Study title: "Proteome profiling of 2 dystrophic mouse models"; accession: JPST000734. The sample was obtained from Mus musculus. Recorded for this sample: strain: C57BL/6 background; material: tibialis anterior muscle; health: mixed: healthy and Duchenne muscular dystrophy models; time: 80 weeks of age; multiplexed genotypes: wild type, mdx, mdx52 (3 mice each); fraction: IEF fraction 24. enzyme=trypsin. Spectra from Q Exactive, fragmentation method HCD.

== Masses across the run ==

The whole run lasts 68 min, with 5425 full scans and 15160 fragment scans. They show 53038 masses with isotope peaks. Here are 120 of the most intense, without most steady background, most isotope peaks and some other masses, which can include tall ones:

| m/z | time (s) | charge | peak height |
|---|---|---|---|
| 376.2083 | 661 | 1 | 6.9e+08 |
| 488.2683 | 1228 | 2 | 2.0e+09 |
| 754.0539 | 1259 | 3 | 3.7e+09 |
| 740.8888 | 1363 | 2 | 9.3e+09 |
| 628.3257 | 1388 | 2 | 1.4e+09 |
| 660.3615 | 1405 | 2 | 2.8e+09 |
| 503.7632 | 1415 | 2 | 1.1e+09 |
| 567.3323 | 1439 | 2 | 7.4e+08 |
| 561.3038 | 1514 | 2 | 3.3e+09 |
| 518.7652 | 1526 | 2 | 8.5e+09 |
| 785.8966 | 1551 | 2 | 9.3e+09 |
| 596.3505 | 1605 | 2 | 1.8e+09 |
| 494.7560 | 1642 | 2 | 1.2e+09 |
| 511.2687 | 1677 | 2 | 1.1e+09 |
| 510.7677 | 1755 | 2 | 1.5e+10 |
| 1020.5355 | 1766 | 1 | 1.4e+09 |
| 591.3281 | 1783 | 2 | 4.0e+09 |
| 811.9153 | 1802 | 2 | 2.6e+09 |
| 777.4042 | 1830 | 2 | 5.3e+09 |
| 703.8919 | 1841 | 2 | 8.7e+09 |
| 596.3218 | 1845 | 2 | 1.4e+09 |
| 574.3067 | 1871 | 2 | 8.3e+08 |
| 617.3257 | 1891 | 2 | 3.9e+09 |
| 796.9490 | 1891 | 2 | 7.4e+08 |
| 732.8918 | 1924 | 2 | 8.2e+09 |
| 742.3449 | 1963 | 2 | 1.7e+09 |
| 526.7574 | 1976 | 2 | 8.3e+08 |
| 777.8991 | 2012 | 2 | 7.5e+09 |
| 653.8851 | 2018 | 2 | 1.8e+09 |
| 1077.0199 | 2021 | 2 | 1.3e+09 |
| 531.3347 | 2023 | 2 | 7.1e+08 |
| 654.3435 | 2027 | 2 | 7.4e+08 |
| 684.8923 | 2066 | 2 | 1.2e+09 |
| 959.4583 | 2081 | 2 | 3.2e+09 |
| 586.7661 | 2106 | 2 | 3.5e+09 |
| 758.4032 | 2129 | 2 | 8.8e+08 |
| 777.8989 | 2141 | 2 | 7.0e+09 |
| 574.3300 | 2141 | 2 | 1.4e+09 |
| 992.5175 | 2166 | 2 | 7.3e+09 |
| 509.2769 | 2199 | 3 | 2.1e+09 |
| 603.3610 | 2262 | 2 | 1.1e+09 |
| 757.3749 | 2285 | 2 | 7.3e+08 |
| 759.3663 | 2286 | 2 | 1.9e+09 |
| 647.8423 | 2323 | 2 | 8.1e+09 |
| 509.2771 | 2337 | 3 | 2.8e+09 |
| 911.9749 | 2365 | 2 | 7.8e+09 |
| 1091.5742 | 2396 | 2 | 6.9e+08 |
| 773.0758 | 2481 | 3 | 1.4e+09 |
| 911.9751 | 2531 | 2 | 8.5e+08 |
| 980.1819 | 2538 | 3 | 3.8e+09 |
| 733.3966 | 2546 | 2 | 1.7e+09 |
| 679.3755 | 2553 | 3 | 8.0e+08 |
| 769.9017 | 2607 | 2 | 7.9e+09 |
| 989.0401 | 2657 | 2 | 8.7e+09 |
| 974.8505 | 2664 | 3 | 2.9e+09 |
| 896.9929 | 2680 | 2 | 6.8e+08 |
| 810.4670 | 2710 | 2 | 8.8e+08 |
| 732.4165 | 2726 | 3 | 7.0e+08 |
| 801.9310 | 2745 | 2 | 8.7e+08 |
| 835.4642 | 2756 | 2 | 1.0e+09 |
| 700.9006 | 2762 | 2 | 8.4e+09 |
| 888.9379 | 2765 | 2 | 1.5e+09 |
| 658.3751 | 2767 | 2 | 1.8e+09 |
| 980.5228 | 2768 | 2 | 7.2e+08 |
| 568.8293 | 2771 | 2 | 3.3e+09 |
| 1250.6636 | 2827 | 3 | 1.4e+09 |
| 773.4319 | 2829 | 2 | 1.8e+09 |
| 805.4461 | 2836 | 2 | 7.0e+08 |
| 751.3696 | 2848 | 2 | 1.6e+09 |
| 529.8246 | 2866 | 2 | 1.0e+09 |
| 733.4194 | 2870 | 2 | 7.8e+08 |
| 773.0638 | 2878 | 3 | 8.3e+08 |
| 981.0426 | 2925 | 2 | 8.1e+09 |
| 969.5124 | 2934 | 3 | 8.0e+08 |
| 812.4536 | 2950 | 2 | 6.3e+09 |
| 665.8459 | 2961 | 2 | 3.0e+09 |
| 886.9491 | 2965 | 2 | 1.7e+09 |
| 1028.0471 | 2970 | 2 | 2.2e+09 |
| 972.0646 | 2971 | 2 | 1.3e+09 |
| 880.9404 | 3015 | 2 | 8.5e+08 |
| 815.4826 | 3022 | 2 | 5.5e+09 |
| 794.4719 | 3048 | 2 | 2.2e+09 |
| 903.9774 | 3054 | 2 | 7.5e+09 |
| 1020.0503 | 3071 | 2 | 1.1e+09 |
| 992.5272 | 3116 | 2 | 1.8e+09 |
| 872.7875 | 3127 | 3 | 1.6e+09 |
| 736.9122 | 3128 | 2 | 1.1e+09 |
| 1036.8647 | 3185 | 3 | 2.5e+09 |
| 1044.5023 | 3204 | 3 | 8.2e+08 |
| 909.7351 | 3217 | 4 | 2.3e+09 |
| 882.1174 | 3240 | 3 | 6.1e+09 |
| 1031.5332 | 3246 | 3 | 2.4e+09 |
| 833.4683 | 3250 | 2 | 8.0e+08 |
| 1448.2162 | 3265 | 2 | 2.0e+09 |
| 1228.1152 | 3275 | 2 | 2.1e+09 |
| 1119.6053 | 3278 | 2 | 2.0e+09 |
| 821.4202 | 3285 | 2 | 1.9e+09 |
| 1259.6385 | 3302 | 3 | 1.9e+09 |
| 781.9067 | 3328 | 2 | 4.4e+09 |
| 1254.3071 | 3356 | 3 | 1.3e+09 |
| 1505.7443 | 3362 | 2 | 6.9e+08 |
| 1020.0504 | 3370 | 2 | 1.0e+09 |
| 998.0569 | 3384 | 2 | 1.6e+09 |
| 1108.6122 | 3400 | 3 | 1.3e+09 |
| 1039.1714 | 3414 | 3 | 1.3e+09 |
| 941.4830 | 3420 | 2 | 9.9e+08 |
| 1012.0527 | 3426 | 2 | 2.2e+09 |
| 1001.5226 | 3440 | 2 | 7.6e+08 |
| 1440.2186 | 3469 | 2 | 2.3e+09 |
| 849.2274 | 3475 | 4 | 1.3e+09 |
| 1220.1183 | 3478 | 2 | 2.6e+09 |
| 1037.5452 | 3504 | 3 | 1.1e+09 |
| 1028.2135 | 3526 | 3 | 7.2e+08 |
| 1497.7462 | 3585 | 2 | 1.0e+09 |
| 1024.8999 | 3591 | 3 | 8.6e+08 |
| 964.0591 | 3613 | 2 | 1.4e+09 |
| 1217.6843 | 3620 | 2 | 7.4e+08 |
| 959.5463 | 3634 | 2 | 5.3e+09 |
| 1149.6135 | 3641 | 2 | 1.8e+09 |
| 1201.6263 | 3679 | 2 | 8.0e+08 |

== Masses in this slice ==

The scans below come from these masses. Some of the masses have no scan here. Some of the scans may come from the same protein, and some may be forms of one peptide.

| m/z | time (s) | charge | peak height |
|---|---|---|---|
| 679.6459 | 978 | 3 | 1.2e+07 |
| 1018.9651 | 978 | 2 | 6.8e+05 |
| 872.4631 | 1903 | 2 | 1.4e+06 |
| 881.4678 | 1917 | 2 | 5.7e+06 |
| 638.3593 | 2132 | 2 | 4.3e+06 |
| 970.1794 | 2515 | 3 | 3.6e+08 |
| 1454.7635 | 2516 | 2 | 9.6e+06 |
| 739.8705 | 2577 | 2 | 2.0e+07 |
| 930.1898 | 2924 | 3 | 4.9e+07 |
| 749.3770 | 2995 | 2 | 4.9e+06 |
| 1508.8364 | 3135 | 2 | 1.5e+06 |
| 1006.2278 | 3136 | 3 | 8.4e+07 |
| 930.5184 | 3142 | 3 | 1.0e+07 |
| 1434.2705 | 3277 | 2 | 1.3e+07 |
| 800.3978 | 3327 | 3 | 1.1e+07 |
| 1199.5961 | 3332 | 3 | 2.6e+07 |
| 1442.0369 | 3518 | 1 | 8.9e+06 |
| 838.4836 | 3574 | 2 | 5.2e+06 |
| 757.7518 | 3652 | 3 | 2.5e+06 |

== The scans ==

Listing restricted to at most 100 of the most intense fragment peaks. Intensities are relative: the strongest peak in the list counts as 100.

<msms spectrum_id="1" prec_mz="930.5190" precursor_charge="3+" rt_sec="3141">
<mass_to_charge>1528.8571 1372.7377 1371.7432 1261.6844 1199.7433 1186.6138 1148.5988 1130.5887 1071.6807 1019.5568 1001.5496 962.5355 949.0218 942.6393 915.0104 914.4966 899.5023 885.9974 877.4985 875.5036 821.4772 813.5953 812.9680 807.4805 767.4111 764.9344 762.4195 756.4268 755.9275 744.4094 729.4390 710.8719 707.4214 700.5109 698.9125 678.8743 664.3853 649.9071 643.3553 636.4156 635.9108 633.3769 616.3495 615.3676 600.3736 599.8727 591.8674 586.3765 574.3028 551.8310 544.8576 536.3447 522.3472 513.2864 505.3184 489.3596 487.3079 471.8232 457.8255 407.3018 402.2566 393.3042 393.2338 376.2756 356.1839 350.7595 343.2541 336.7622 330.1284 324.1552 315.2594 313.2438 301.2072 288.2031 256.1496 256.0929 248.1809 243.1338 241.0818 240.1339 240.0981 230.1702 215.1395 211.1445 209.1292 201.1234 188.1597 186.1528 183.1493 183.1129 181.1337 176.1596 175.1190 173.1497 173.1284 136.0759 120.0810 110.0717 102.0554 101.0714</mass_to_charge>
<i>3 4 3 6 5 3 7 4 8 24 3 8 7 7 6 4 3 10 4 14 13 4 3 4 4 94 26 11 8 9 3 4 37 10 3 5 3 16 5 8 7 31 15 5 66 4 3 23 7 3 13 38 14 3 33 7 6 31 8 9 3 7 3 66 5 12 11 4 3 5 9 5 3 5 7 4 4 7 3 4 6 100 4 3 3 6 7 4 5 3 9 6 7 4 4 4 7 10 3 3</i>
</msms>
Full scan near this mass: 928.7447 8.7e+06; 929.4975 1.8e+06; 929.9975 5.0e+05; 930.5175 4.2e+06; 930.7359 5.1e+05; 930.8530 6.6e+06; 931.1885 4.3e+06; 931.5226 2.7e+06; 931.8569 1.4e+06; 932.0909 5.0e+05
Best match: (tmt)-IK(tmt)LEQ(deam)QVDDLEGSLEQEK(tmt)
Probability correct: 0.99
Source protein: Myosin-1 (Myh1, Q5SX40) (or a close relative)
Matched peaks: {"101.0714": "imm(Q)", "102.0554": "imm(E)", "173.1284": "internal-SL-CO", "183.1129": "internal-SL-H2O", "201.1234": "internal-SL", "215.1395": "internal-LE-CO", "230.1702": "intact tag", "243.1338": "internal-LE", "315.2594": "a1+", "330.1284": "internal-VDD", "343.2541": "b1+", "350.7595": "b2++", "376.2756": "y1+", "407.3018": "b3++", "471.8232": "b4++", "487.3079": "y2-H2O+", "505.3184": "y2+", "536.3447": "b5++", "600.3736": "b6++", "615.3676": "y3-H2O+", "616.3495": "y3-NH3+", "633.3769": "y3+", "649.9071": "b7++", "698.9125": "b8-NH3++", "700.5109": "b2+", "707.4214": "b8++", "729.4390": "internal-K(tmt)LEQ(deam)", "744.4094": "y4-H2O+", "755.9275": "b9-H2O++", "756.4268": "b9-NH3++", "762.4195": "y4+", "764.9344": "b9++", "812.9680": "b10-NH3++", "813.5953": "b3+", "821.4772": "b10++", "875.5036": "y5+", "885.9974": "b11++", "942.6393": "b4+", "949.0218": "b13-H2O++", "962.5355": "y6+", "1001.5496": "y7-H2O+", "1019.5568": "y7+", "1071.6807": "b5+", "1130.5887": "y8-H2O+", "1148.5988": "y8+", "1199.7433": "b6+", "1261.6844": "y9+", "1528.8571": "b9+"}

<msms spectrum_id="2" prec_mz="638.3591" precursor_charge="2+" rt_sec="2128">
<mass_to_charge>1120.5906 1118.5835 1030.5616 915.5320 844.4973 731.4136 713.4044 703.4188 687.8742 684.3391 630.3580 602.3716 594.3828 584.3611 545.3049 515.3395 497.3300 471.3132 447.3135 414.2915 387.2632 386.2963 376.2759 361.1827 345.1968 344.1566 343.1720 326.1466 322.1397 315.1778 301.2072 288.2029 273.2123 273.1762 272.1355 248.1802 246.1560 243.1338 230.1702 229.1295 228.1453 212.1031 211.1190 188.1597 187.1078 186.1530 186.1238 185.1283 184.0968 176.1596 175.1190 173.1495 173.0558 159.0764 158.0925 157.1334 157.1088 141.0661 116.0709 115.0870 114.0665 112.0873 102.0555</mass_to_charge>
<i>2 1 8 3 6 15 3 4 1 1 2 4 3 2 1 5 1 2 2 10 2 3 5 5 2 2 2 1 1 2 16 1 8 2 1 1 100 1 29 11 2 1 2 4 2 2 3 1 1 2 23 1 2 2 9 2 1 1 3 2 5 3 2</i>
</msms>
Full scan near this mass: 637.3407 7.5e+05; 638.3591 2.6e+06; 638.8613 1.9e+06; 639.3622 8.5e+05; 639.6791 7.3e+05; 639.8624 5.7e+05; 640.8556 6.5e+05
Best match: (tmt)-ALTSELAN(deam)AR
Probability correct: 0.99
Source protein: Moesin (Msn, P26041)
Matched peaks: {"102.0555": "imm(E)", "112.0873": "imm(R-NH3)", "157.1088": "y1-H2O+", "157.1334": "internal-LA-CO", "158.0925": "y1-NH3+", "175.1190": "y1+", "185.1283": "internal-LA", "228.1453": "y2-H2O+", "229.1295": "y2-NH3+", "230.1702": "intact tag", "243.1338": "internal-EL", "246.1560": "y2+", "273.2123": "a1+", "301.2072": "b1+", "343.1720": "y3-H2O+", "344.1566": "y3-NH3+", "361.1827": "y3+", "386.2963": "a2+", "414.2915": "b2+", "497.3300": "b3-H2O+", "515.3395": "b3+", "545.3049": "y5+", "584.3611": "b4-H2O+", "602.3716": "b4+", "703.4188": "a5+", "713.4044": "b5-H2O+", "731.4136": "b5+", "844.4973": "b6+", "915.5320": "b7+", "1030.5616": "b8+"}

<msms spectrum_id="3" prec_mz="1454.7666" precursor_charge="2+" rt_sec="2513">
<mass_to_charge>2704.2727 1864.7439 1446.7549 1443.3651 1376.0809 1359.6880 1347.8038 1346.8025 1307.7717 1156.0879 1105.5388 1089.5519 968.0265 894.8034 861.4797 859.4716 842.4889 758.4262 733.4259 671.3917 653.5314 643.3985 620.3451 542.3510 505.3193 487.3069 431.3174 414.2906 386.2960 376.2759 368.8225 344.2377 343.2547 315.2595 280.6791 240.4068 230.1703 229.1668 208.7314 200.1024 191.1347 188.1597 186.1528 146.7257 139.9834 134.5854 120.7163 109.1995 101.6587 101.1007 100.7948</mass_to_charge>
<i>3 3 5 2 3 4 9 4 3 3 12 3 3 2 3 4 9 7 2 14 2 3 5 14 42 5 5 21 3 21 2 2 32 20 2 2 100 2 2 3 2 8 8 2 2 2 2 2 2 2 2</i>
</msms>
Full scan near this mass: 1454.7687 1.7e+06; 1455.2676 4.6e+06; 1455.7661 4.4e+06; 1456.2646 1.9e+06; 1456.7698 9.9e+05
Best match: (tmt)-LAQESTMDVENDK(tmt)QQLDEK(tmt)
Probability correct: 0.99
Source protein: Myosin-1 (Myh1, Q5SX40)
Matched peaks: {"200.1024": "internal-AQ", "230.1703": "intact tag", "315.2595": "a1+", "343.2547": "b1+", "376.2759": "y1+", "386.2960": "a2+", "414.2906": "b2+", "487.3069": "y2-H2O+", "505.3193": "y2+", "542.3510": "b3+", "620.3451": "y3+", "643.3985": "a4+", "671.3917": "b4+", "733.4259": "y4+", "758.4262": "b5+", "859.4716": "b6+", "861.4797": "y5+", "1105.5388": "b8+", "1346.8025": "y7+"}

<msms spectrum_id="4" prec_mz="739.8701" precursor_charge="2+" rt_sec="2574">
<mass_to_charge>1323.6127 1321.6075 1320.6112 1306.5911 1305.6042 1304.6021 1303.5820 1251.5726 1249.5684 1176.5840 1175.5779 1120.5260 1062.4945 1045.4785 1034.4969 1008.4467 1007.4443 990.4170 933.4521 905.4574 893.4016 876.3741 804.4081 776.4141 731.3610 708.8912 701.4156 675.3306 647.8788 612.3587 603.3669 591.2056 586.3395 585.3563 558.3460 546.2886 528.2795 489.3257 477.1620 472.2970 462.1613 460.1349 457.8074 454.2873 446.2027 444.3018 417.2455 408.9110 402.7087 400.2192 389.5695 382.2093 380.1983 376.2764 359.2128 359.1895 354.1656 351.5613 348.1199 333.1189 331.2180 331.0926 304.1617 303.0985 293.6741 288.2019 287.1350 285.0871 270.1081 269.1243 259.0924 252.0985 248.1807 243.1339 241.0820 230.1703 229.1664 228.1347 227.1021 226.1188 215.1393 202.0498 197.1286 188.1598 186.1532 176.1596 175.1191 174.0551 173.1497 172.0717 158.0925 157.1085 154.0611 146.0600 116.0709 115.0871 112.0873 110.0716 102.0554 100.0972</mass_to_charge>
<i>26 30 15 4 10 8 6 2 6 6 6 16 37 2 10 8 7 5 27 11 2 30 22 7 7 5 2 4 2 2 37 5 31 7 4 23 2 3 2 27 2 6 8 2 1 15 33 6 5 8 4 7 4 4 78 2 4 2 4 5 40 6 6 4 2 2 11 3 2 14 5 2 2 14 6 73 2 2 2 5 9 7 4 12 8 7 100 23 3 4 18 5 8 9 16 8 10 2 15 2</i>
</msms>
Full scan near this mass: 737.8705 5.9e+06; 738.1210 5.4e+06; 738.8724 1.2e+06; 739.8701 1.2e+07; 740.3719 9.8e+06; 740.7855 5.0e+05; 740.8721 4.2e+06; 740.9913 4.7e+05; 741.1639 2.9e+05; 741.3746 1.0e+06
Best match: (tmt)-EINW(diox)EELER
Probability correct: 0.90
Source protein: Protein kinase C theta type (Prkcq, Q02111)
Matched peaks: {"102.0554": "imm(E)", "112.0873": "imm(R-NH3)", "157.1085": "y1-H2O+", "158.0925": "y1-NH3+", "175.1191": "y1+", "215.1393": "internal-EL-CO", "228.1347": "internal-IN", "230.1703": "intact tag", "241.0820": "internal-EE-H2O", "243.1339": "internal-EL", "259.0924": "internal-EE", "287.1350": "y2-NH3+", "304.1617": "y2+", "331.2180": "a1+", "333.1189": "internal-NW(diox)", "348.1199": "internal-W(diox)E", "359.2128": "b1+", "400.2192": "y3-NH3+", "417.2455": "y3+", "444.3018": "a2+", "446.2027": "internal-INW(diox)", "454.2873": "b2-H2O+", "462.1613": "internal-NW(diox)E", "472.2970": "b2+", "477.1620": "internal-W(diox)EE", "528.2795": "y4-H2O+", "546.2886": "y4+", "558.3460": "a3+", "586.3395": "b3+", "591.2056": "internal-NW(diox)EE", "675.3306": "y5+", "731.3610": "precursor-NH3++", "776.4141": "a4+", "804.4081": "b4+", "876.3741": "y6-NH3+", "893.4016": "y6+", "905.4574": "a5+", "933.4521": "b5+", "990.4170": "y7-NH3+", "1007.4443": "y7+", "1008.4467": "y7+ M+1", "1034.4969": "a6+", "1062.4945": "b6+", "1120.5260": "y8+", "1175.5779": "b7+", "1176.5840": "b7+ M+1"}

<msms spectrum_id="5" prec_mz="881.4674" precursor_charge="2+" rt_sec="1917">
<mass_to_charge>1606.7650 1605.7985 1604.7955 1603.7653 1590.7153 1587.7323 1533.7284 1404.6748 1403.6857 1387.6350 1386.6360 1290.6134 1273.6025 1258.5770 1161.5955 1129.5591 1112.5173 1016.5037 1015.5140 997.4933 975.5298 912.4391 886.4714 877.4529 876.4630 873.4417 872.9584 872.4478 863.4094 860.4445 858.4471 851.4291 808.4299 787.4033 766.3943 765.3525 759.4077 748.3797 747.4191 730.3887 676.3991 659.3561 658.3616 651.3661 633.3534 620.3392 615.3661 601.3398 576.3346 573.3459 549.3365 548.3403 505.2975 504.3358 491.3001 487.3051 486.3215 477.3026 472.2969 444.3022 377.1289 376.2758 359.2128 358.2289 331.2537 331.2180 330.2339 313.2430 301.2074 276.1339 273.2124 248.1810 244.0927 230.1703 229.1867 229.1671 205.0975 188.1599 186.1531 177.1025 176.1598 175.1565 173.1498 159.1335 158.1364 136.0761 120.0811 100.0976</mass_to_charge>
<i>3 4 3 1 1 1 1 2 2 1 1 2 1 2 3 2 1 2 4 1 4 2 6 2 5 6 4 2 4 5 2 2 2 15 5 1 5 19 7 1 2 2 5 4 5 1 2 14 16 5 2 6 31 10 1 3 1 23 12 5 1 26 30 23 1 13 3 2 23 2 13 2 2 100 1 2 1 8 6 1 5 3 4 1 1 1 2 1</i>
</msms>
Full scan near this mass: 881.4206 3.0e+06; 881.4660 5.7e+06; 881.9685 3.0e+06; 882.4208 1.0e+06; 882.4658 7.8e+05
Best match: (tmt)-ELEGEVENEQK(tmt)
Probability correct: 0.99
Source protein: Myosin-1 (Myh1, Q5SX40) (or a close relative)
Matched peaks: {"230.1703": "intact tag", "331.2180": "a1+", "359.2128": "b1+", "376.2758": "y1+", "444.3022": "a2+", "472.2969": "b2+", "486.3215": "y2-H2O+", "487.3051": "y2-NH3+", "504.3358": "y2+", "573.3459": "a3+", "601.3398": "b3+", "615.3661": "y3-H2O+", "658.3616": "b4+", "730.3887": "y4-NH3+", "747.4191": "y4+", "759.4077": "a5+", "787.4033": "b5+", "858.4471": "y5-H2O+", "872.9584": "precursor-NH3++", "876.4630": "y5+", "886.4714": "b6+", "975.5298": "y6+", "1015.5140": "b7+", "1129.5591": "b8+", "1161.5955": "y8+", "1273.6025": "y9-NH3+"}

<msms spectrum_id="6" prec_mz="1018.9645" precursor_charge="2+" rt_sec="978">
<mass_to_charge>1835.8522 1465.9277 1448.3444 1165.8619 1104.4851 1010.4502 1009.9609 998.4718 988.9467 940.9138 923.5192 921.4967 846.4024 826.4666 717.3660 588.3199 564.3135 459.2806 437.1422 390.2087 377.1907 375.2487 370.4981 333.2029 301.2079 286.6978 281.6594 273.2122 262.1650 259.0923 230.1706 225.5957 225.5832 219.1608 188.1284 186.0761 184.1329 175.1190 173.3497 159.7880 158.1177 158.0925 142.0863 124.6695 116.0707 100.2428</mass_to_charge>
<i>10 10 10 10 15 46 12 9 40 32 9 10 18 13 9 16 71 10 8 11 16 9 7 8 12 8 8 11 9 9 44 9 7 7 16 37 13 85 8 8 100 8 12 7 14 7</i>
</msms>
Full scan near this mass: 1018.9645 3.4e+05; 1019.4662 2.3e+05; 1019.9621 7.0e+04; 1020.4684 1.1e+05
Best match: (tmt)-AGTEEEEEEEEQSRR
Probability correct: 0.99
Source protein: Proteasome assembly chaperone 1 (Psmg1, Q9JK23)
Matched peaks: {"158.0925": "y1-NH3+", "175.1190": "y1+", "230.1706": "intact tag", "273.2122": "a1+", "301.2079": "b1+", "459.2806": "b3+", "588.3199": "b4+", "717.3660": "b5+", "846.4024": "b6+", "1009.9609": "precursor-H2O++", "1010.4502": "precursor-NH3++", "1104.4851": "b8+"}

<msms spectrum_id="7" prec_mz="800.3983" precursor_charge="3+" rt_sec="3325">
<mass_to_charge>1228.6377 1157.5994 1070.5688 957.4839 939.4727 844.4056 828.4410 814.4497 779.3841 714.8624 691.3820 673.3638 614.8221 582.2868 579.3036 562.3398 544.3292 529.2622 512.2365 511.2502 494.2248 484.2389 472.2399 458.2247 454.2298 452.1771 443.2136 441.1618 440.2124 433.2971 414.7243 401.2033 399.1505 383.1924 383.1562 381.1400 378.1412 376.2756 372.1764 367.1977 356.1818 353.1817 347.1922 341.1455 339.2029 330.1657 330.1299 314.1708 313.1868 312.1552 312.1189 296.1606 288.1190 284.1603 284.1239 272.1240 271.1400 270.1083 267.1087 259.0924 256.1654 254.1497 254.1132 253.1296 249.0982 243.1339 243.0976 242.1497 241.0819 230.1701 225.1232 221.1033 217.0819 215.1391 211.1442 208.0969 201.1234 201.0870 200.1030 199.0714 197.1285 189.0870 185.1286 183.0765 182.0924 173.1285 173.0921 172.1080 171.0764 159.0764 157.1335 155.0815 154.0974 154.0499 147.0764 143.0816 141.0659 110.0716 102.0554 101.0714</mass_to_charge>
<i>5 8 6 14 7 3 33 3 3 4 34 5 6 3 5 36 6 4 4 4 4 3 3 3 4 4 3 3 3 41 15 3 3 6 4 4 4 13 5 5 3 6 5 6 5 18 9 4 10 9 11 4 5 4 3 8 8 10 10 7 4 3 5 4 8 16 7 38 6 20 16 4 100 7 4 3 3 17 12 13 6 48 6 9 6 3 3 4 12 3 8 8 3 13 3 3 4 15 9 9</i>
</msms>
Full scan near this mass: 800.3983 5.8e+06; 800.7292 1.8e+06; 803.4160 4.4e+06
Best match: SELQAALEEAEASLEHEEGK(tmt)
Probability correct: 0.99
Source protein: Myosin-1 (Myh1, Q5SX40)
Matched peaks: {"101.0714": "imm(Q)", "102.0554": "imm(E)", "110.0716": "imm(H)", "141.0659": "internal-AS-H2O", "143.0816": "internal-AA", "157.1335": "internal-AL-CO", "159.0764": "internal-AS", "172.1080": "internal-QA-CO", "173.0921": "internal-EA-CO", "173.1285": "internal-SL-CO", "183.0765": "internal-EA-H2O", "185.1286": "internal-AL", "189.0870": "a2+", "199.0714": "b2-H2O+", "200.1030": "internal-QA", "201.0870": "internal-EA", "201.1234": "internal-SL", "215.1391": "internal-EL-CO", "217.0819": "b2+", "225.1232": "internal-EL-H2O", "230.1701": "intact tag", "241.0819": "internal-EE-H2O", "242.1497": "internal-LQ", "243.1339": "internal-EL", "249.0982": "internal-EH-H2O", "254.1132": "internal-AEA-H2O", "256.1654": "internal-AAL", "259.0924": "internal-EE", "267.1087": "internal-EH", "270.1083": "internal-EAS-H2O", "271.1400": "internal-QAA", "272.1240": "internal-AEA", "288.1190": "internal-EAS", "296.1606": "internal-ALE-H2O", "312.1189": "internal-EEA-H2O", "312.1552": "b3-H2O+", "313.1868": "internal-LQA", "314.1708": "internal-ALE", "330.1299": "internal-EEA", "330.1657": "b3+", "372.1764": "internal-LEE", "376.2756": "y1+", "401.2033": "internal-EASL", "414.7243": "y5++", "433.2971": "y2+", "440.2124": "b4-H2O+", "443.2136": "internal-ALEE", "458.2247": "b4+", "511.2502": "b5-H2O+", "512.2365": "b5-NH3+", "529.2622": "b5+", "544.3292": "y3-H2O+", "562.3398": "y3+", "579.3036": "y8++", "582.2868": "b6-H2O+", "614.8221": "y9++", "691.3820": "y4+", "714.8624": "y11++", "779.3841": "y12++", "828.4410": "y5+", "939.4727": "y6-H2O+", "957.4839": "y6+", "1070.5688": "y7+", "1157.5994": "y8+", "1228.6377": "y9+"}

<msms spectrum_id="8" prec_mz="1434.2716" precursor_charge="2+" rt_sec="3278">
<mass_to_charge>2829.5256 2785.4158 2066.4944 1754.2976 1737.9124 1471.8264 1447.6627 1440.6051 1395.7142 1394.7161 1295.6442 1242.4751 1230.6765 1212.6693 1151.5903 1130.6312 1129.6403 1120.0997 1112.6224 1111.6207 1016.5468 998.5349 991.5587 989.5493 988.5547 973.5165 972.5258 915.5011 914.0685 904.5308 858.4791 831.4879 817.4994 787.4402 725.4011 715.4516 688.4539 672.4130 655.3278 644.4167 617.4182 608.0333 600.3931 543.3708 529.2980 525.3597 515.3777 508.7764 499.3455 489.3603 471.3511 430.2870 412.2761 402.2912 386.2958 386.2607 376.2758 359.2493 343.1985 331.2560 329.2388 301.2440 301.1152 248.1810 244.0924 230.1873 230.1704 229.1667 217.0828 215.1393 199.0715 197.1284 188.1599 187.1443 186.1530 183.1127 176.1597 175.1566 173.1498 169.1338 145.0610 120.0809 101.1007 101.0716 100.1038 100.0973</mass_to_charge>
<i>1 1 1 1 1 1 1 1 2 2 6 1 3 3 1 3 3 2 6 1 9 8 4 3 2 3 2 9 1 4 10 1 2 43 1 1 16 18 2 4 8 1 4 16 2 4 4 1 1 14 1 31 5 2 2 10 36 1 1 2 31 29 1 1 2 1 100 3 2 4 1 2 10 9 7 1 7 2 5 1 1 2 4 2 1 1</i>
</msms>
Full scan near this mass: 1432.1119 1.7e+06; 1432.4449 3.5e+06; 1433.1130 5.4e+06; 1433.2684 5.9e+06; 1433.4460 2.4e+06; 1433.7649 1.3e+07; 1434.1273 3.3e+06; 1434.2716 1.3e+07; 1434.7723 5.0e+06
Best match: (tmt)-VTLEDAGTITLQVGSC(cam)SSEAQLK(tmt) via the M+2 peak
Probability correct: 0.99
Source protein: Obscurin (Obscn, A2AAJ9)
Matched peaks: {"101.0716": "imm(Q)", "145.0610": "internal-GS", "187.1443": "internal-TL-CO", "197.1284": "internal-TL-H2O", "199.0715": "internal-SE-H2O", "215.1393": "internal-TL", "217.0828": "internal-SE", "230.1704": "intact tag", "244.0924": "internal-DAG", "301.2440": "a1+", "329.2388": "b1+", "343.1985": "internal-TLQ", "359.2493": "y1-NH3+", "376.2758": "y1+", "402.2912": "a2+", "412.2761": "b2-H2O+", "430.2870": "b2+", "471.3511": "y2-H2O+", "489.3603": "y2+", "515.3777": "a3+", "525.3597": "b3-H2O+", "543.3708": "b3+", "600.3931": "y3-NH3+", "617.4182": "y3+", "644.4167": "a4+", "672.4130": "b4+", "688.4539": "y4+", "787.4402": "b5+", "817.4994": "y5+", "858.4791": "b6+", "904.5308": "y6+", "915.5011": "b7+", "988.5547": "a8+", "989.5493": "a8+ M+1", "991.5587": "y7+", "998.5349": "b8-H2O+", "1016.5468": "b8+", "1111.6207": "b9-H2O+", "1112.6224": "b9-H2O+ M+1", "1129.6403": "b9+", "1151.5903": "y8+", "1212.6693": "b10-H2O+", "1230.6765": "b10+", "1295.6442": "y10+", "1394.7161": "y11+", "1395.7142": "y11+ M+1", "1471.8264": "b12+"}

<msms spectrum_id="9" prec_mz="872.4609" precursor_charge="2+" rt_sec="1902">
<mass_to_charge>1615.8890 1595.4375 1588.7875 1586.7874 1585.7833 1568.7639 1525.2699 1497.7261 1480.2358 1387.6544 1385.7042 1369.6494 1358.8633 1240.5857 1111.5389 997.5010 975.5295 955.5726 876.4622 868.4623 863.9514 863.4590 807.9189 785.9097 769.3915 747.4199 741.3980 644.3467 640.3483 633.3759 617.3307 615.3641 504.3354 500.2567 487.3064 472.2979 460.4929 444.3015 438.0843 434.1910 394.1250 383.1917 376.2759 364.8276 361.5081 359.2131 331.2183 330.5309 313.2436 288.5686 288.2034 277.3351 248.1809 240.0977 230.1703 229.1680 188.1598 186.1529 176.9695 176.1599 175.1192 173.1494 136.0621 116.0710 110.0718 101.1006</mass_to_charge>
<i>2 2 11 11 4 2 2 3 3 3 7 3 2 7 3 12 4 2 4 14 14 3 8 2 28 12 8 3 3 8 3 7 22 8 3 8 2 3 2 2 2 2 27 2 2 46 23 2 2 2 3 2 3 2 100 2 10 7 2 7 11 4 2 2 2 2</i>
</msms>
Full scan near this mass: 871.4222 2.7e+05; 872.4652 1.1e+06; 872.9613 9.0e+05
Against scan 5, the neutral mass is about 18.01 Da lighter. Recurring here: that scan's b1+, b2+, y1+, y2+, y4+, y5+ and y6+. Moved by the same mass: scan 5's b4+ to 640.3483, b5+ to 769.3915, b6+ to 868.4623, b7+ to 997.5010, b8+ to 1111.5389.
Best match: (tmt)-ELE(-h2o)GEVENEQK(tmt)
Probability correct: 0.70
Competing matches: (tmt)-ELEGE(-h2o)VENEQK(tmt) (0.20)
Source protein: Myosin-1 (Myh1, Q5SX40) (or a close relative)
Matched peaks under the best match: {"230.1703": "intact tag", "331.2183": "a1+", "359.2131": "b1+", "376.2759": "y1+", "444.3015": "a2+", "472.2979": "b2+", "487.3064": "y2-NH3+", "504.3354": "y2+", "615.3641": "y3-H2O+", "633.3759": "y3+", "640.3483": "b4+", "741.3980": "a5+", "747.4199": "y4+", "769.3915": "b5+", "863.4590": "precursor-H2O++", "863.9514": "precursor-NH3++", "868.4623": "b6+", "876.4622": "y5+", "975.5295": "y6+", "997.5010": "b7+", "1111.5389": "b8+", "1240.5857": "b9+", "1385.7042": "y10+"}

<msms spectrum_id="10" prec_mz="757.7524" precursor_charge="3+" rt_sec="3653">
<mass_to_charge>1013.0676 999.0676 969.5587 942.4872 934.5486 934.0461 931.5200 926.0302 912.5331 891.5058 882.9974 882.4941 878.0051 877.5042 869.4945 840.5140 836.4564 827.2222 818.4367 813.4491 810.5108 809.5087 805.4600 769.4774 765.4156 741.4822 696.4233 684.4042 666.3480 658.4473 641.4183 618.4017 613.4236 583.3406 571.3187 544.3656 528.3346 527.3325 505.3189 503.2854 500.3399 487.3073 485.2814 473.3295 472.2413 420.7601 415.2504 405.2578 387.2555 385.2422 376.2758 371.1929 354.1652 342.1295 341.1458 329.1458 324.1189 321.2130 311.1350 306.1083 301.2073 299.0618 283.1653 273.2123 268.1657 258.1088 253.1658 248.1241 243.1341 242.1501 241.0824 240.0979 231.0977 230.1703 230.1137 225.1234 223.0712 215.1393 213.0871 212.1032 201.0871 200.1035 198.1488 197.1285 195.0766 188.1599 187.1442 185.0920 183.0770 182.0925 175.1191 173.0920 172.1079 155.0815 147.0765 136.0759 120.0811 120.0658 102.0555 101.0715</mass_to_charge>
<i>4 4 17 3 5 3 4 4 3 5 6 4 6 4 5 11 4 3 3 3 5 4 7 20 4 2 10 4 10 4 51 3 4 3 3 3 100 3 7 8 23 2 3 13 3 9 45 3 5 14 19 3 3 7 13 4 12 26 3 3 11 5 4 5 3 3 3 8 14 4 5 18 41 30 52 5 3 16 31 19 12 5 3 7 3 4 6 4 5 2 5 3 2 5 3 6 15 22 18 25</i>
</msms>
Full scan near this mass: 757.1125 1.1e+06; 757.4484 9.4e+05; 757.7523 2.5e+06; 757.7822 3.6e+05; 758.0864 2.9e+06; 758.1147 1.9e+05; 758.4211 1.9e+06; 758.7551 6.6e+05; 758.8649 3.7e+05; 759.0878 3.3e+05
Best match: (tmt)-ANLLQAEIEELRATLEQT
Probability correct: 0.99
Source protein: Myosin-1 (Myh1, Q5SX40) (or a close relative)
Matched peaks: {"101.0715": "imm(Q)", "102.0555": "y1-H2O+", "120.0658": "y1+", "155.0815": "internal-AT-H2O", "172.1079": "internal-QA-CO", "173.0920": "internal-AT", "183.0770": "internal-AE-H2O", "187.1442": "internal-TL-CO", "197.1285": "internal-TL-H2O", "200.1035": "internal-QA", "201.0871": "internal-AE", "215.1393": "internal-TL", "225.1234": "internal-EI-H2O", "230.1137": "y2-H2O+", "230.1703": "intact tag", "231.0977": "y2-NH3+", "240.0979": "internal-EQ-H2O", "242.1501": "internal-LQ", "243.1341": "internal-EI", "248.1241": "y2+", "258.1088": "internal-EQ", "273.2123": "a1+", "301.2073": "b1+", "311.1350": "internal-QAE-H2O", "329.1458": "internal-QAE", "371.1929": "internal-LEQ", "387.2555": "a2+", "415.2504": "b2+", "472.2413": "y4-H2O+", "500.3399": "a3+", "528.3346": "b3+", "613.4236": "a4+", "641.4183": "b4+", "741.4822": "a5+", "769.4774": "b5+", "805.4600": "b12++", "818.4367": "y7+", "840.5140": "b6+", "882.4941": "b14-H2O++", "882.9974": "b14-H2O++ M+1", "891.5058": "b14++", "931.5200": "y8+", "969.5587": "b7+"}

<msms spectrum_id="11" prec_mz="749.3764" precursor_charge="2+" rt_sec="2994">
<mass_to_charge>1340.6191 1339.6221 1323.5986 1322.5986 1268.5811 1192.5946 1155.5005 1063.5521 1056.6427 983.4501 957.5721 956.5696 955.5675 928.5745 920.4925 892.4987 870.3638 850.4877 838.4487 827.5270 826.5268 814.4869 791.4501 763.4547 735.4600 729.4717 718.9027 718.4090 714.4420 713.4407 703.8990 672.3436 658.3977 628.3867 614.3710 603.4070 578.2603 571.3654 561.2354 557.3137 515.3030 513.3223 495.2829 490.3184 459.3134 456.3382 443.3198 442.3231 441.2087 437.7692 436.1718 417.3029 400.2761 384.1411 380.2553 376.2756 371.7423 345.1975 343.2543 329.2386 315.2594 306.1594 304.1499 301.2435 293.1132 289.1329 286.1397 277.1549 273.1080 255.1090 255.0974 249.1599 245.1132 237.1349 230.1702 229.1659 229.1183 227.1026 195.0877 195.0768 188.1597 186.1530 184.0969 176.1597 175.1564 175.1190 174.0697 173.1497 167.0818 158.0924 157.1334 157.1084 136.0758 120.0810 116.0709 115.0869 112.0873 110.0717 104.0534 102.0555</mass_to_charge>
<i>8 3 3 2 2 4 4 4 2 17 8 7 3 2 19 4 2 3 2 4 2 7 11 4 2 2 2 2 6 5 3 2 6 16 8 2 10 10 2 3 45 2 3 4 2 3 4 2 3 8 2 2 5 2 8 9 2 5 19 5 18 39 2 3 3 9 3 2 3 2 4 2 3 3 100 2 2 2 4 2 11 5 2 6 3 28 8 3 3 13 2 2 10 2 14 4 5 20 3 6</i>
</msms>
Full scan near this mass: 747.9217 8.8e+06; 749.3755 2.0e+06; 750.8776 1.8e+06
Best match: (tmt)-LGDLYEE(me)EMR
Probability correct: 0.85
Source protein: Vimentin (Vim, P20152)
Matched peaks: {"102.0555": "imm(E)", "104.0534": "imm(M)", "112.0873": "imm(R-NH3)", "136.0758": "imm(Y)", "157.1084": "y1-H2O+", "158.0924": "y1-NH3+", "175.1190": "y1+", "230.1702": "intact tag", "286.1397": "internal-GDL", "289.1329": "y2-NH3+", "306.1594": "y2+", "315.2594": "a1+", "343.2543": "b1+", "400.2761": "b2+", "436.1718": "internal-YEE(me)", "515.3030": "b3+", "561.2354": "y4-NH3+", "578.2603": "y4+", "628.3867": "b4+", "763.4547": "a5+", "791.4501": "b5+", "870.3638": "y6+", "892.4987": "a6+", "920.4925": "b6+", "983.4501": "y7+", "1063.5521": "b7+", "1155.5005": "y9+", "1192.5946": "b8+"}

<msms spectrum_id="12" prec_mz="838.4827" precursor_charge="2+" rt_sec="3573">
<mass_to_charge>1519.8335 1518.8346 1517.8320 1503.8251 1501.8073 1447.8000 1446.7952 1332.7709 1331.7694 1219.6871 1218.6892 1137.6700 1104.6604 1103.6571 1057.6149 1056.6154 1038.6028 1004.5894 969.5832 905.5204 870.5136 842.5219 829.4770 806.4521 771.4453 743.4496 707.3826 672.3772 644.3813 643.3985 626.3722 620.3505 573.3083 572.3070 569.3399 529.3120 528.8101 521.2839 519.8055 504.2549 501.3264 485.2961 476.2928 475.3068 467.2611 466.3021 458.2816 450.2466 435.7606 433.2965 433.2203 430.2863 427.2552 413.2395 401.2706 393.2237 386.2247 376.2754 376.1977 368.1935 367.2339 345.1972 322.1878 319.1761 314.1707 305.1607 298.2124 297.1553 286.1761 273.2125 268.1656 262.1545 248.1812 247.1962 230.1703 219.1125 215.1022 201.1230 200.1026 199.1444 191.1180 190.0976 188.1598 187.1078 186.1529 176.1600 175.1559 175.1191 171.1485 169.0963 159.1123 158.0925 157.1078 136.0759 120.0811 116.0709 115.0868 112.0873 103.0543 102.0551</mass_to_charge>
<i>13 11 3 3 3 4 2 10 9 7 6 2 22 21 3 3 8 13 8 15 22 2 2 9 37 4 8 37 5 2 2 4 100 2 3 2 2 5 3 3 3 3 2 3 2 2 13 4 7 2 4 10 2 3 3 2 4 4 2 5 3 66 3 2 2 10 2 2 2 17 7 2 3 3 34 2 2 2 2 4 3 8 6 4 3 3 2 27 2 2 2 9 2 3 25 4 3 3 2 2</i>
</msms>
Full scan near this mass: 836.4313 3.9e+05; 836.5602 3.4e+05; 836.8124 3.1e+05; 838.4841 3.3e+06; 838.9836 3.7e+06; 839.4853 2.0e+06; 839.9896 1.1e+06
Best match: (tmt)-DLDVVVVSVAGAFR
Probability correct: 0.99
Source protein: Atlastin-3 (Atl3, Q91YH5)
Matched peaks: {"112.0873": "imm(R-NH3)", "120.0811": "imm(F)", "157.1078": "y1-H2O+", "158.0925": "y1-NH3+", "159.1123": "internal-VS-CO", "169.0963": "internal-VS-H2O", "171.1485": "internal-VV-CO", "175.1191": "y1+", "187.1078": "internal-VS", "191.1180": "internal-AF-CO", "199.1444": "internal-VV", "200.1026": "internal-AGA", "215.1022": "internal-DV", "219.1125": "internal-AF", "230.1703": "intact tag", "268.1656": "internal-VVS-H2O", "286.1761": "internal-VVS", "298.2124": "internal-VVV", "305.1607": "y2-NH3+", "314.1707": "internal-DVV", "322.1878": "y2+", "345.1972": "b1+", "376.1977": "y3-NH3+", "393.2237": "y3+", "413.2395": "internal-DVVV", "427.2552": "internal-LDVV", "430.2863": "a2+", "433.2203": "y4-NH3+", "450.2466": "y4+", "458.2816": "b2+", "504.2549": "y5-NH3+", "521.2839": "y5+", "573.3083": "b3+", "620.3505": "y6+", "644.3813": "a4+", "672.3772": "b4+", "707.3826": "y7+", "743.4496": "a5+", "771.4453": "b5+", "806.4521": "y8+", "829.4770": "precursor-H2O++", "842.5219": "a6+", "870.5136": "b6+", "905.5204": "y9+", "969.5832": "b7+", "1004.5894": "y10+", "1038.6028": "b8-H2O+", "1056.6154": "b8+", "1057.6149": "b8+ M+1", "1103.6571": "y11+", "1104.6604": "y11+ M+1", "1137.6700": "b9-H2O+", "1218.6892": "y12+", "1219.6871": "y12+ M+1", "1331.7694": "y13+", "1332.7709": "y13+ M+1"}

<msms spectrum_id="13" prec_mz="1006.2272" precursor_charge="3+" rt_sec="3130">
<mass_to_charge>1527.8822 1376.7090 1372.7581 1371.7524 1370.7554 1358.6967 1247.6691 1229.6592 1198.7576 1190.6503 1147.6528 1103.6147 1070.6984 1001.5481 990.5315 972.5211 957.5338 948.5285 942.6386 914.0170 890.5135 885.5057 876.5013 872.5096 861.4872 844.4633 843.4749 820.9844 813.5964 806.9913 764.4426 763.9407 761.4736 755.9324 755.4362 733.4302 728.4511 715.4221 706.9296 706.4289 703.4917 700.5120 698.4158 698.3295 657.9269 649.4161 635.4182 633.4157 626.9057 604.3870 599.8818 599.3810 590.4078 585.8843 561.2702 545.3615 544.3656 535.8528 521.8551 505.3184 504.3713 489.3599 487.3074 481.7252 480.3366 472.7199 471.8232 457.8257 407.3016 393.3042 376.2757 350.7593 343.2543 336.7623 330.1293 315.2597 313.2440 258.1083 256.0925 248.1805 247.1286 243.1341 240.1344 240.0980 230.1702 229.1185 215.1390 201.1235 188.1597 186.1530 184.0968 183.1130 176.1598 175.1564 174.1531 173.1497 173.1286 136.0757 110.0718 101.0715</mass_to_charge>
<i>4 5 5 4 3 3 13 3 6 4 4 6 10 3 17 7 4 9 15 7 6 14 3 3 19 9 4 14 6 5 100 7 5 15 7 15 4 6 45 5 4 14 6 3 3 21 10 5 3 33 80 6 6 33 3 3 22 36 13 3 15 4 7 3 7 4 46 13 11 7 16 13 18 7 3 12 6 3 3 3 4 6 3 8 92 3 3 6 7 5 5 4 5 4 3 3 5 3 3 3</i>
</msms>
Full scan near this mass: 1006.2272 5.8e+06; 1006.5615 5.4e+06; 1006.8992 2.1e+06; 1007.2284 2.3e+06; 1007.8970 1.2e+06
Compared with scan 1, the neutral mass is about 227.12 Da heavier. Recurring here: that scan's b1+, b2+, b2++, b3+, b3++, b4+, b4++ and y1+. Shifted by that mass, divided by the ion's charge: scan 1's b8++ to 820.9844 (b10++ here).
Best match: (tmt)-IK(tmt)LEQQVDDLEGSLEQEK(succ)K(tmt)
Probability correct: 0.90
Source protein: Myosin-1 (Myh1, Q5SX40) (or a close relative)
Matched peaks: {"101.0715": "imm(Q)", "173.1286": "internal-SL-CO", "183.1130": "internal-SL-H2O", "201.1235": "internal-SL", "215.1390": "internal-LE-CO", "229.1185": "internal-DL", "230.1702": "intact tag", "240.0980": "internal-EQ-H2O", "243.1341": "internal-LE", "258.1083": "internal-EQ", "315.2597": "a1+", "330.1293": "internal-VDD", "343.2543": "b1+", "350.7593": "b2++", "376.2757": "y1+", "407.3016": "b3++", "471.8232": "b4++", "535.8528": "b5++", "599.8818": "b6++", "604.3870": "y2+", "649.4161": "b7++", "698.4158": "b8-NH3++", "700.5120": "b2+", "706.9296": "b8++", "715.4221": "y3-H2O+", "728.4511": "internal-K(tmt)LEQ", "733.4302": "y3+", "755.4362": "b9-H2O++", "755.9324": "b9-NH3++", "764.4426": "b9++", "813.5964": "b3+", "820.9844": "b10++", "843.4749": "y4-H2O+", "844.4633": "y4-NH3+", "861.4872": "y4+", "876.5013": "b11-H2O++", "885.5057": "b11++", "914.0170": "b12++", "942.6386": "b4+", "948.5285": "b13-H2O++", "957.5338": "b13++", "972.5211": "y5-H2O+", "990.5315": "y5+", "1070.6984": "b5+", "1103.6147": "y6+", "1190.6503": "y7+", "1198.7576": "b6+", "1229.6592": "y8-H2O+", "1247.6691": "y8+", "1358.6967": "y9-H2O+", "1376.7090": "y9+", "1527.8822": "b9+"}

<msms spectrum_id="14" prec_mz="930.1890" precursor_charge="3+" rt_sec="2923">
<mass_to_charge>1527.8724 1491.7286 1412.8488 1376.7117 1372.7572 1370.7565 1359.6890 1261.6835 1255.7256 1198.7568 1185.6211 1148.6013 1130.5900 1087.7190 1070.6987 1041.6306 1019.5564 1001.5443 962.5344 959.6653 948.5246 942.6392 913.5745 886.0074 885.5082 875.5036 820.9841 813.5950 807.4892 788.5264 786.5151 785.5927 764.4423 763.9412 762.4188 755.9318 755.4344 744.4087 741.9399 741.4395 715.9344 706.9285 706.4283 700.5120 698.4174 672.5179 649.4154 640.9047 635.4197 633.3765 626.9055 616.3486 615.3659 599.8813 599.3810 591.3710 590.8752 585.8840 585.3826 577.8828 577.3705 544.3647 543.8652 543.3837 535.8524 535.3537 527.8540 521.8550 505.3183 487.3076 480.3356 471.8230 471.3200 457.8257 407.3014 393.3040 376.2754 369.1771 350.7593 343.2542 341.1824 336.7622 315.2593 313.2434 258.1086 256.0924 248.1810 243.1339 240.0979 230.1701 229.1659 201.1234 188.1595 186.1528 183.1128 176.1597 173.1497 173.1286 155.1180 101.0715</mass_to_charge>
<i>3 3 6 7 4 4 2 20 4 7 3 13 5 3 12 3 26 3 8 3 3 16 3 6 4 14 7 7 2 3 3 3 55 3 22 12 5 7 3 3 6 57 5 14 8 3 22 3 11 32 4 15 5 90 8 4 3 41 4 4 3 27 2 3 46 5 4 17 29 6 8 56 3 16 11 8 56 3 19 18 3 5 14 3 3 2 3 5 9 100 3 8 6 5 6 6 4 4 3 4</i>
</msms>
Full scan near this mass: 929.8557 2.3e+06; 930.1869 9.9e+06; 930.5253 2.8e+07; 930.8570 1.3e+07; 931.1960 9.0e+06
Compared with scan 1, this peptide measures about 0.99 Da lighter. The peaks in common include scan 1's y2+, y3+, y4+, y5+, y6+, y7+, y8+ and y9+. Moved by the same mass, divided by the ion's charge: scan 1's b5+ to 1070.6987, b5++ to 535.8524, b6+ to 1198.7568, b6++ to 599.8813, b7++ to 649.4154.
Best match: (tmt)-IK(tmt)LEQQVDDLEGSLEQEK(tmt)
Probability correct: 0.99
Source protein: Myosin-1 (Myh1, Q5SX40) (or a close relative)
Matched peaks: {"101.0715": "imm(Q)", "173.1286": "internal-SL-CO", "183.1128": "internal-SL-H2O", "201.1234": "internal-SL", "230.1701": "intact tag", "240.0979": "internal-EQ-H2O", "243.1339": "internal-LE", "258.1086": "internal-EQ", "315.2593": "a1+", "343.2542": "b1+", "350.7593": "b2++", "376.2754": "y1+", "407.3014": "b3++", "471.8230": "b4++", "487.3076": "y2-H2O+", "505.3183": "y2+", "535.8524": "b5++", "590.8752": "b6-H2O++", "591.3710": "b6-NH3++", "599.8813": "b6++", "615.3659": "y3-H2O+", "616.3486": "y3-NH3+", "633.3765": "y3+", "640.9047": "b7-NH3++", "649.4154": "b7++", "672.5179": "a2+", "698.4174": "b8-NH3++", "700.5120": "b2+", "706.9285": "b8++", "744.4087": "y4-H2O+", "755.4344": "b9-H2O++", "755.9318": "b9-NH3++", "762.4188": "y4+", "764.4423": "b9++", "813.5950": "b3+", "820.9841": "b10++", "875.5036": "y5+", "885.5082": "b11++", "886.0074": "b11++ M+1", "942.6392": "b4+", "948.5246": "b13-H2O++", "962.5344": "y6+", "1001.5443": "y7-H2O+", "1019.5564": "y7+", "1070.6987": "b5+", "1130.5900": "y8-H2O+", "1148.6013": "y8+", "1198.7568": "b6+", "1261.6835": "y9+", "1359.6890": "y10-NH3+", "1376.7117": "y10+", "1412.8488": "b8+", "1491.7286": "y11+", "1527.8724": "b9+"}

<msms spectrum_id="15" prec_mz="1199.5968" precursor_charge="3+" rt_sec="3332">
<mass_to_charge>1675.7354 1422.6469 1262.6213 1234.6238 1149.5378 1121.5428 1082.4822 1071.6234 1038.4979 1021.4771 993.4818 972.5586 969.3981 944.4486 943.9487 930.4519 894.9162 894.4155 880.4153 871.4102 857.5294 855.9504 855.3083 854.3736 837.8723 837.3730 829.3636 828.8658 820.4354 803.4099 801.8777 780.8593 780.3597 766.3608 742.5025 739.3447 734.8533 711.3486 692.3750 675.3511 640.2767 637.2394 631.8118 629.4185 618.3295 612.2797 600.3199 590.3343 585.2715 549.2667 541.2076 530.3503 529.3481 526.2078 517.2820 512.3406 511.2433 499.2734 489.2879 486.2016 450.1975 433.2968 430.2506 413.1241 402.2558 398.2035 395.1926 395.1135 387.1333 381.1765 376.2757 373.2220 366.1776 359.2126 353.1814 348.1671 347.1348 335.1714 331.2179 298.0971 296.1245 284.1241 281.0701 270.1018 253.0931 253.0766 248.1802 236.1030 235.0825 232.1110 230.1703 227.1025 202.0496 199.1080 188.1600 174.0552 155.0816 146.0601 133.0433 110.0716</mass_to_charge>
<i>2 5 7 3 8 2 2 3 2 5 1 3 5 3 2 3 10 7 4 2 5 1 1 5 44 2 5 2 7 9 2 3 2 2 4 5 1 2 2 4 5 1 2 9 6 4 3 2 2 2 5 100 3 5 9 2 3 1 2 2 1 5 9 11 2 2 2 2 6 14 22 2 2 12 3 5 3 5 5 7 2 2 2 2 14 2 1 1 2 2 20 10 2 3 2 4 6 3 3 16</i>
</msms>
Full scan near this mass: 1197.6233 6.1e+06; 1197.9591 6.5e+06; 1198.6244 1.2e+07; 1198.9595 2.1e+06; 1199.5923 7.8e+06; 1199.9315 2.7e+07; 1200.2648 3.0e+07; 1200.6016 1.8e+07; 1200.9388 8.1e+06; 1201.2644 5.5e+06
Best match: (tmt)-EASTGQW(diox)QLC(cam)HDLVPGPEC(cam)VVDDLVPGK(tmt)
Probability correct: 0.90
Source protein: Obscurin (Obscn, A2AAJ9)
Matched peaks: {"110.0716": "imm(H)", "133.0433": "imm(C(cam))", "155.0816": "internal-PG", "199.1080": "internal-PE-CO", "227.1025": "internal-PE", "230.1703": "intact tag", "253.0931": "internal-HD", "270.1018": "internal-C(cam)H-CO", "284.1241": "internal-GPE", "298.0971": "internal-C(cam)H", "331.2179": "a1+", "347.1348": "internal-QW(diox)", "359.2126": "b1+", "366.1776": "internal-HDL", "376.2757": "y1+", "381.1765": "internal-PGPE", "387.1333": "internal-PEC(cam)", "402.2558": "a2+", "413.1241": "internal-C(cam)HD", "430.2506": "b2+", "433.2968": "y2+", "486.2016": "internal-PEC(cam)V", "489.2879": "a3+", "499.2734": "b3-H2O+", "512.3406": "y3-H2O+", "517.2820": "b3+", "526.2078": "internal-LC(cam)HD", "530.3503": "y3+", "541.2076": "internal-PGPEC(cam)", "585.2715": "internal-PEC(cam)VV", "590.3343": "a4+", "600.3199": "b4-H2O+", "618.3295": "b4+", "629.4185": "y4+", "640.2767": "internal-PGPEC(cam)V", "675.3511": "b5+", "742.5025": "y5+", "780.3597": "b11++", "780.8593": "b11++ M+1", "803.4099": "b6+", "828.8658": "b12-H2O++", "829.3636": "b12-NH3++", "837.8723": "b12++", "855.9504": "y14++", "857.5294": "y6+", "894.4155": "b13++", "894.9162": "b13++ M+1", "943.9487": "b14++", "944.4486": "b14++ M+1", "972.5586": "y7+", "993.4818": "a7+", "1021.4771": "b7+", "1071.6234": "y8+", "1121.5428": "a8+", "1149.5378": "b8+", "1234.6238": "a9+", "1262.6213": "b9+", "1422.6469": "b10+"}

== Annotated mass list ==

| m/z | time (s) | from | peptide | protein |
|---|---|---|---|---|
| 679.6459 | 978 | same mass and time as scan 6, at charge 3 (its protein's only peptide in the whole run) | (tmt)-AGTEEEEEEEEQSRR | Psmg1 (rests on one peptide) |
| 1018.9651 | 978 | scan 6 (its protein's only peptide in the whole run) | (tmt)-AGTEEEEEEEEQSRR | Psmg1 (rests on one peptide) |
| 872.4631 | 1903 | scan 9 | (tmt)-ELE(-h2o)GEVENEQK(tmt) (site uncertain) | Myh1 (or a close relative) |
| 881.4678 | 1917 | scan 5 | (tmt)-ELEGEVENEQK(tmt) | Myh1 (or a close relative) |
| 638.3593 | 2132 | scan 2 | (tmt)-ALTSELAN(deam)AR | Msn |
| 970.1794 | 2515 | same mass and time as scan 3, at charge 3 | (tmt)-LAQESTMDVENDK(tmt)QQLDEK(tmt) | Myh1 |
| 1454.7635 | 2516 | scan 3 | (tmt)-LAQESTMDVENDK(tmt)QQLDEK(tmt) | Myh1 |
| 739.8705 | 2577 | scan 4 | (tmt)-EINW(diox)EELER | Prkcq |
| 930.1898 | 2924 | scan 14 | (tmt)-IK(tmt)LEQQVDDLEGSLEQEK(tmt) | Myh1 (or a close relative) |
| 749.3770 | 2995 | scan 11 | (tmt)-LGDLYEE(me)EMR | Vim |
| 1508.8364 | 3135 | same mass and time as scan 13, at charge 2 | (tmt)-IK(tmt)LEQQVDDLEGSLEQEK(succ)K(tmt) | Myh1 (or a close relative) |
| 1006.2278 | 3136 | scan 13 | (tmt)-IK(tmt)LEQQVDDLEGSLEQEK(succ)K(tmt) | Myh1 (or a close relative) |
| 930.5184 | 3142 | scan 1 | (tmt)-IK(tmt)LEQ(deam)QVDDLEGSLEQEK(tmt) | Myh1 (or a close relative) |
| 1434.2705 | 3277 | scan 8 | (tmt)-VTLEDAGTITLQVGSC(cam)SSEAQLK(tmt) via the M+2 peak | Obscn |
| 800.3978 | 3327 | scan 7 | SELQAALEEAEASLEHEEGK(tmt) | Myh1 |
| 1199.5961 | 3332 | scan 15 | (tmt)-EASTGQW(diox)QLC(cam)HDLVPGPEC(cam)VVDDLVPGK(tmt) | Obscn |
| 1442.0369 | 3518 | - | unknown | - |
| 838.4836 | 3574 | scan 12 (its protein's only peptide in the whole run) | (tmt)-DLDVVVVSVAGAFR | Atl3 (rests on one peptide) |
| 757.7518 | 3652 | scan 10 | (tmt)-ANLLQAEIEELRATLEQT | Myh1 (or a close relative) |

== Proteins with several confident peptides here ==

- Scans 1, 3, 5, 7, 9, 10, 13 and 14: 6 peptides of Myosin-1 (Myh1, Q5SX40). These scans cover residues 1032-1050, 1068-1086, 1545-1564, 1685-1702 and 1828-1838 of its 1942 residues. 4 of the peptides could also come from a close relative.
- Scans 8 and 15: 2 peptides of Obscurin (Obscn, A2AAJ9). These scans cover residues 5259-5281 and 5509-5536 of its 8886 residues.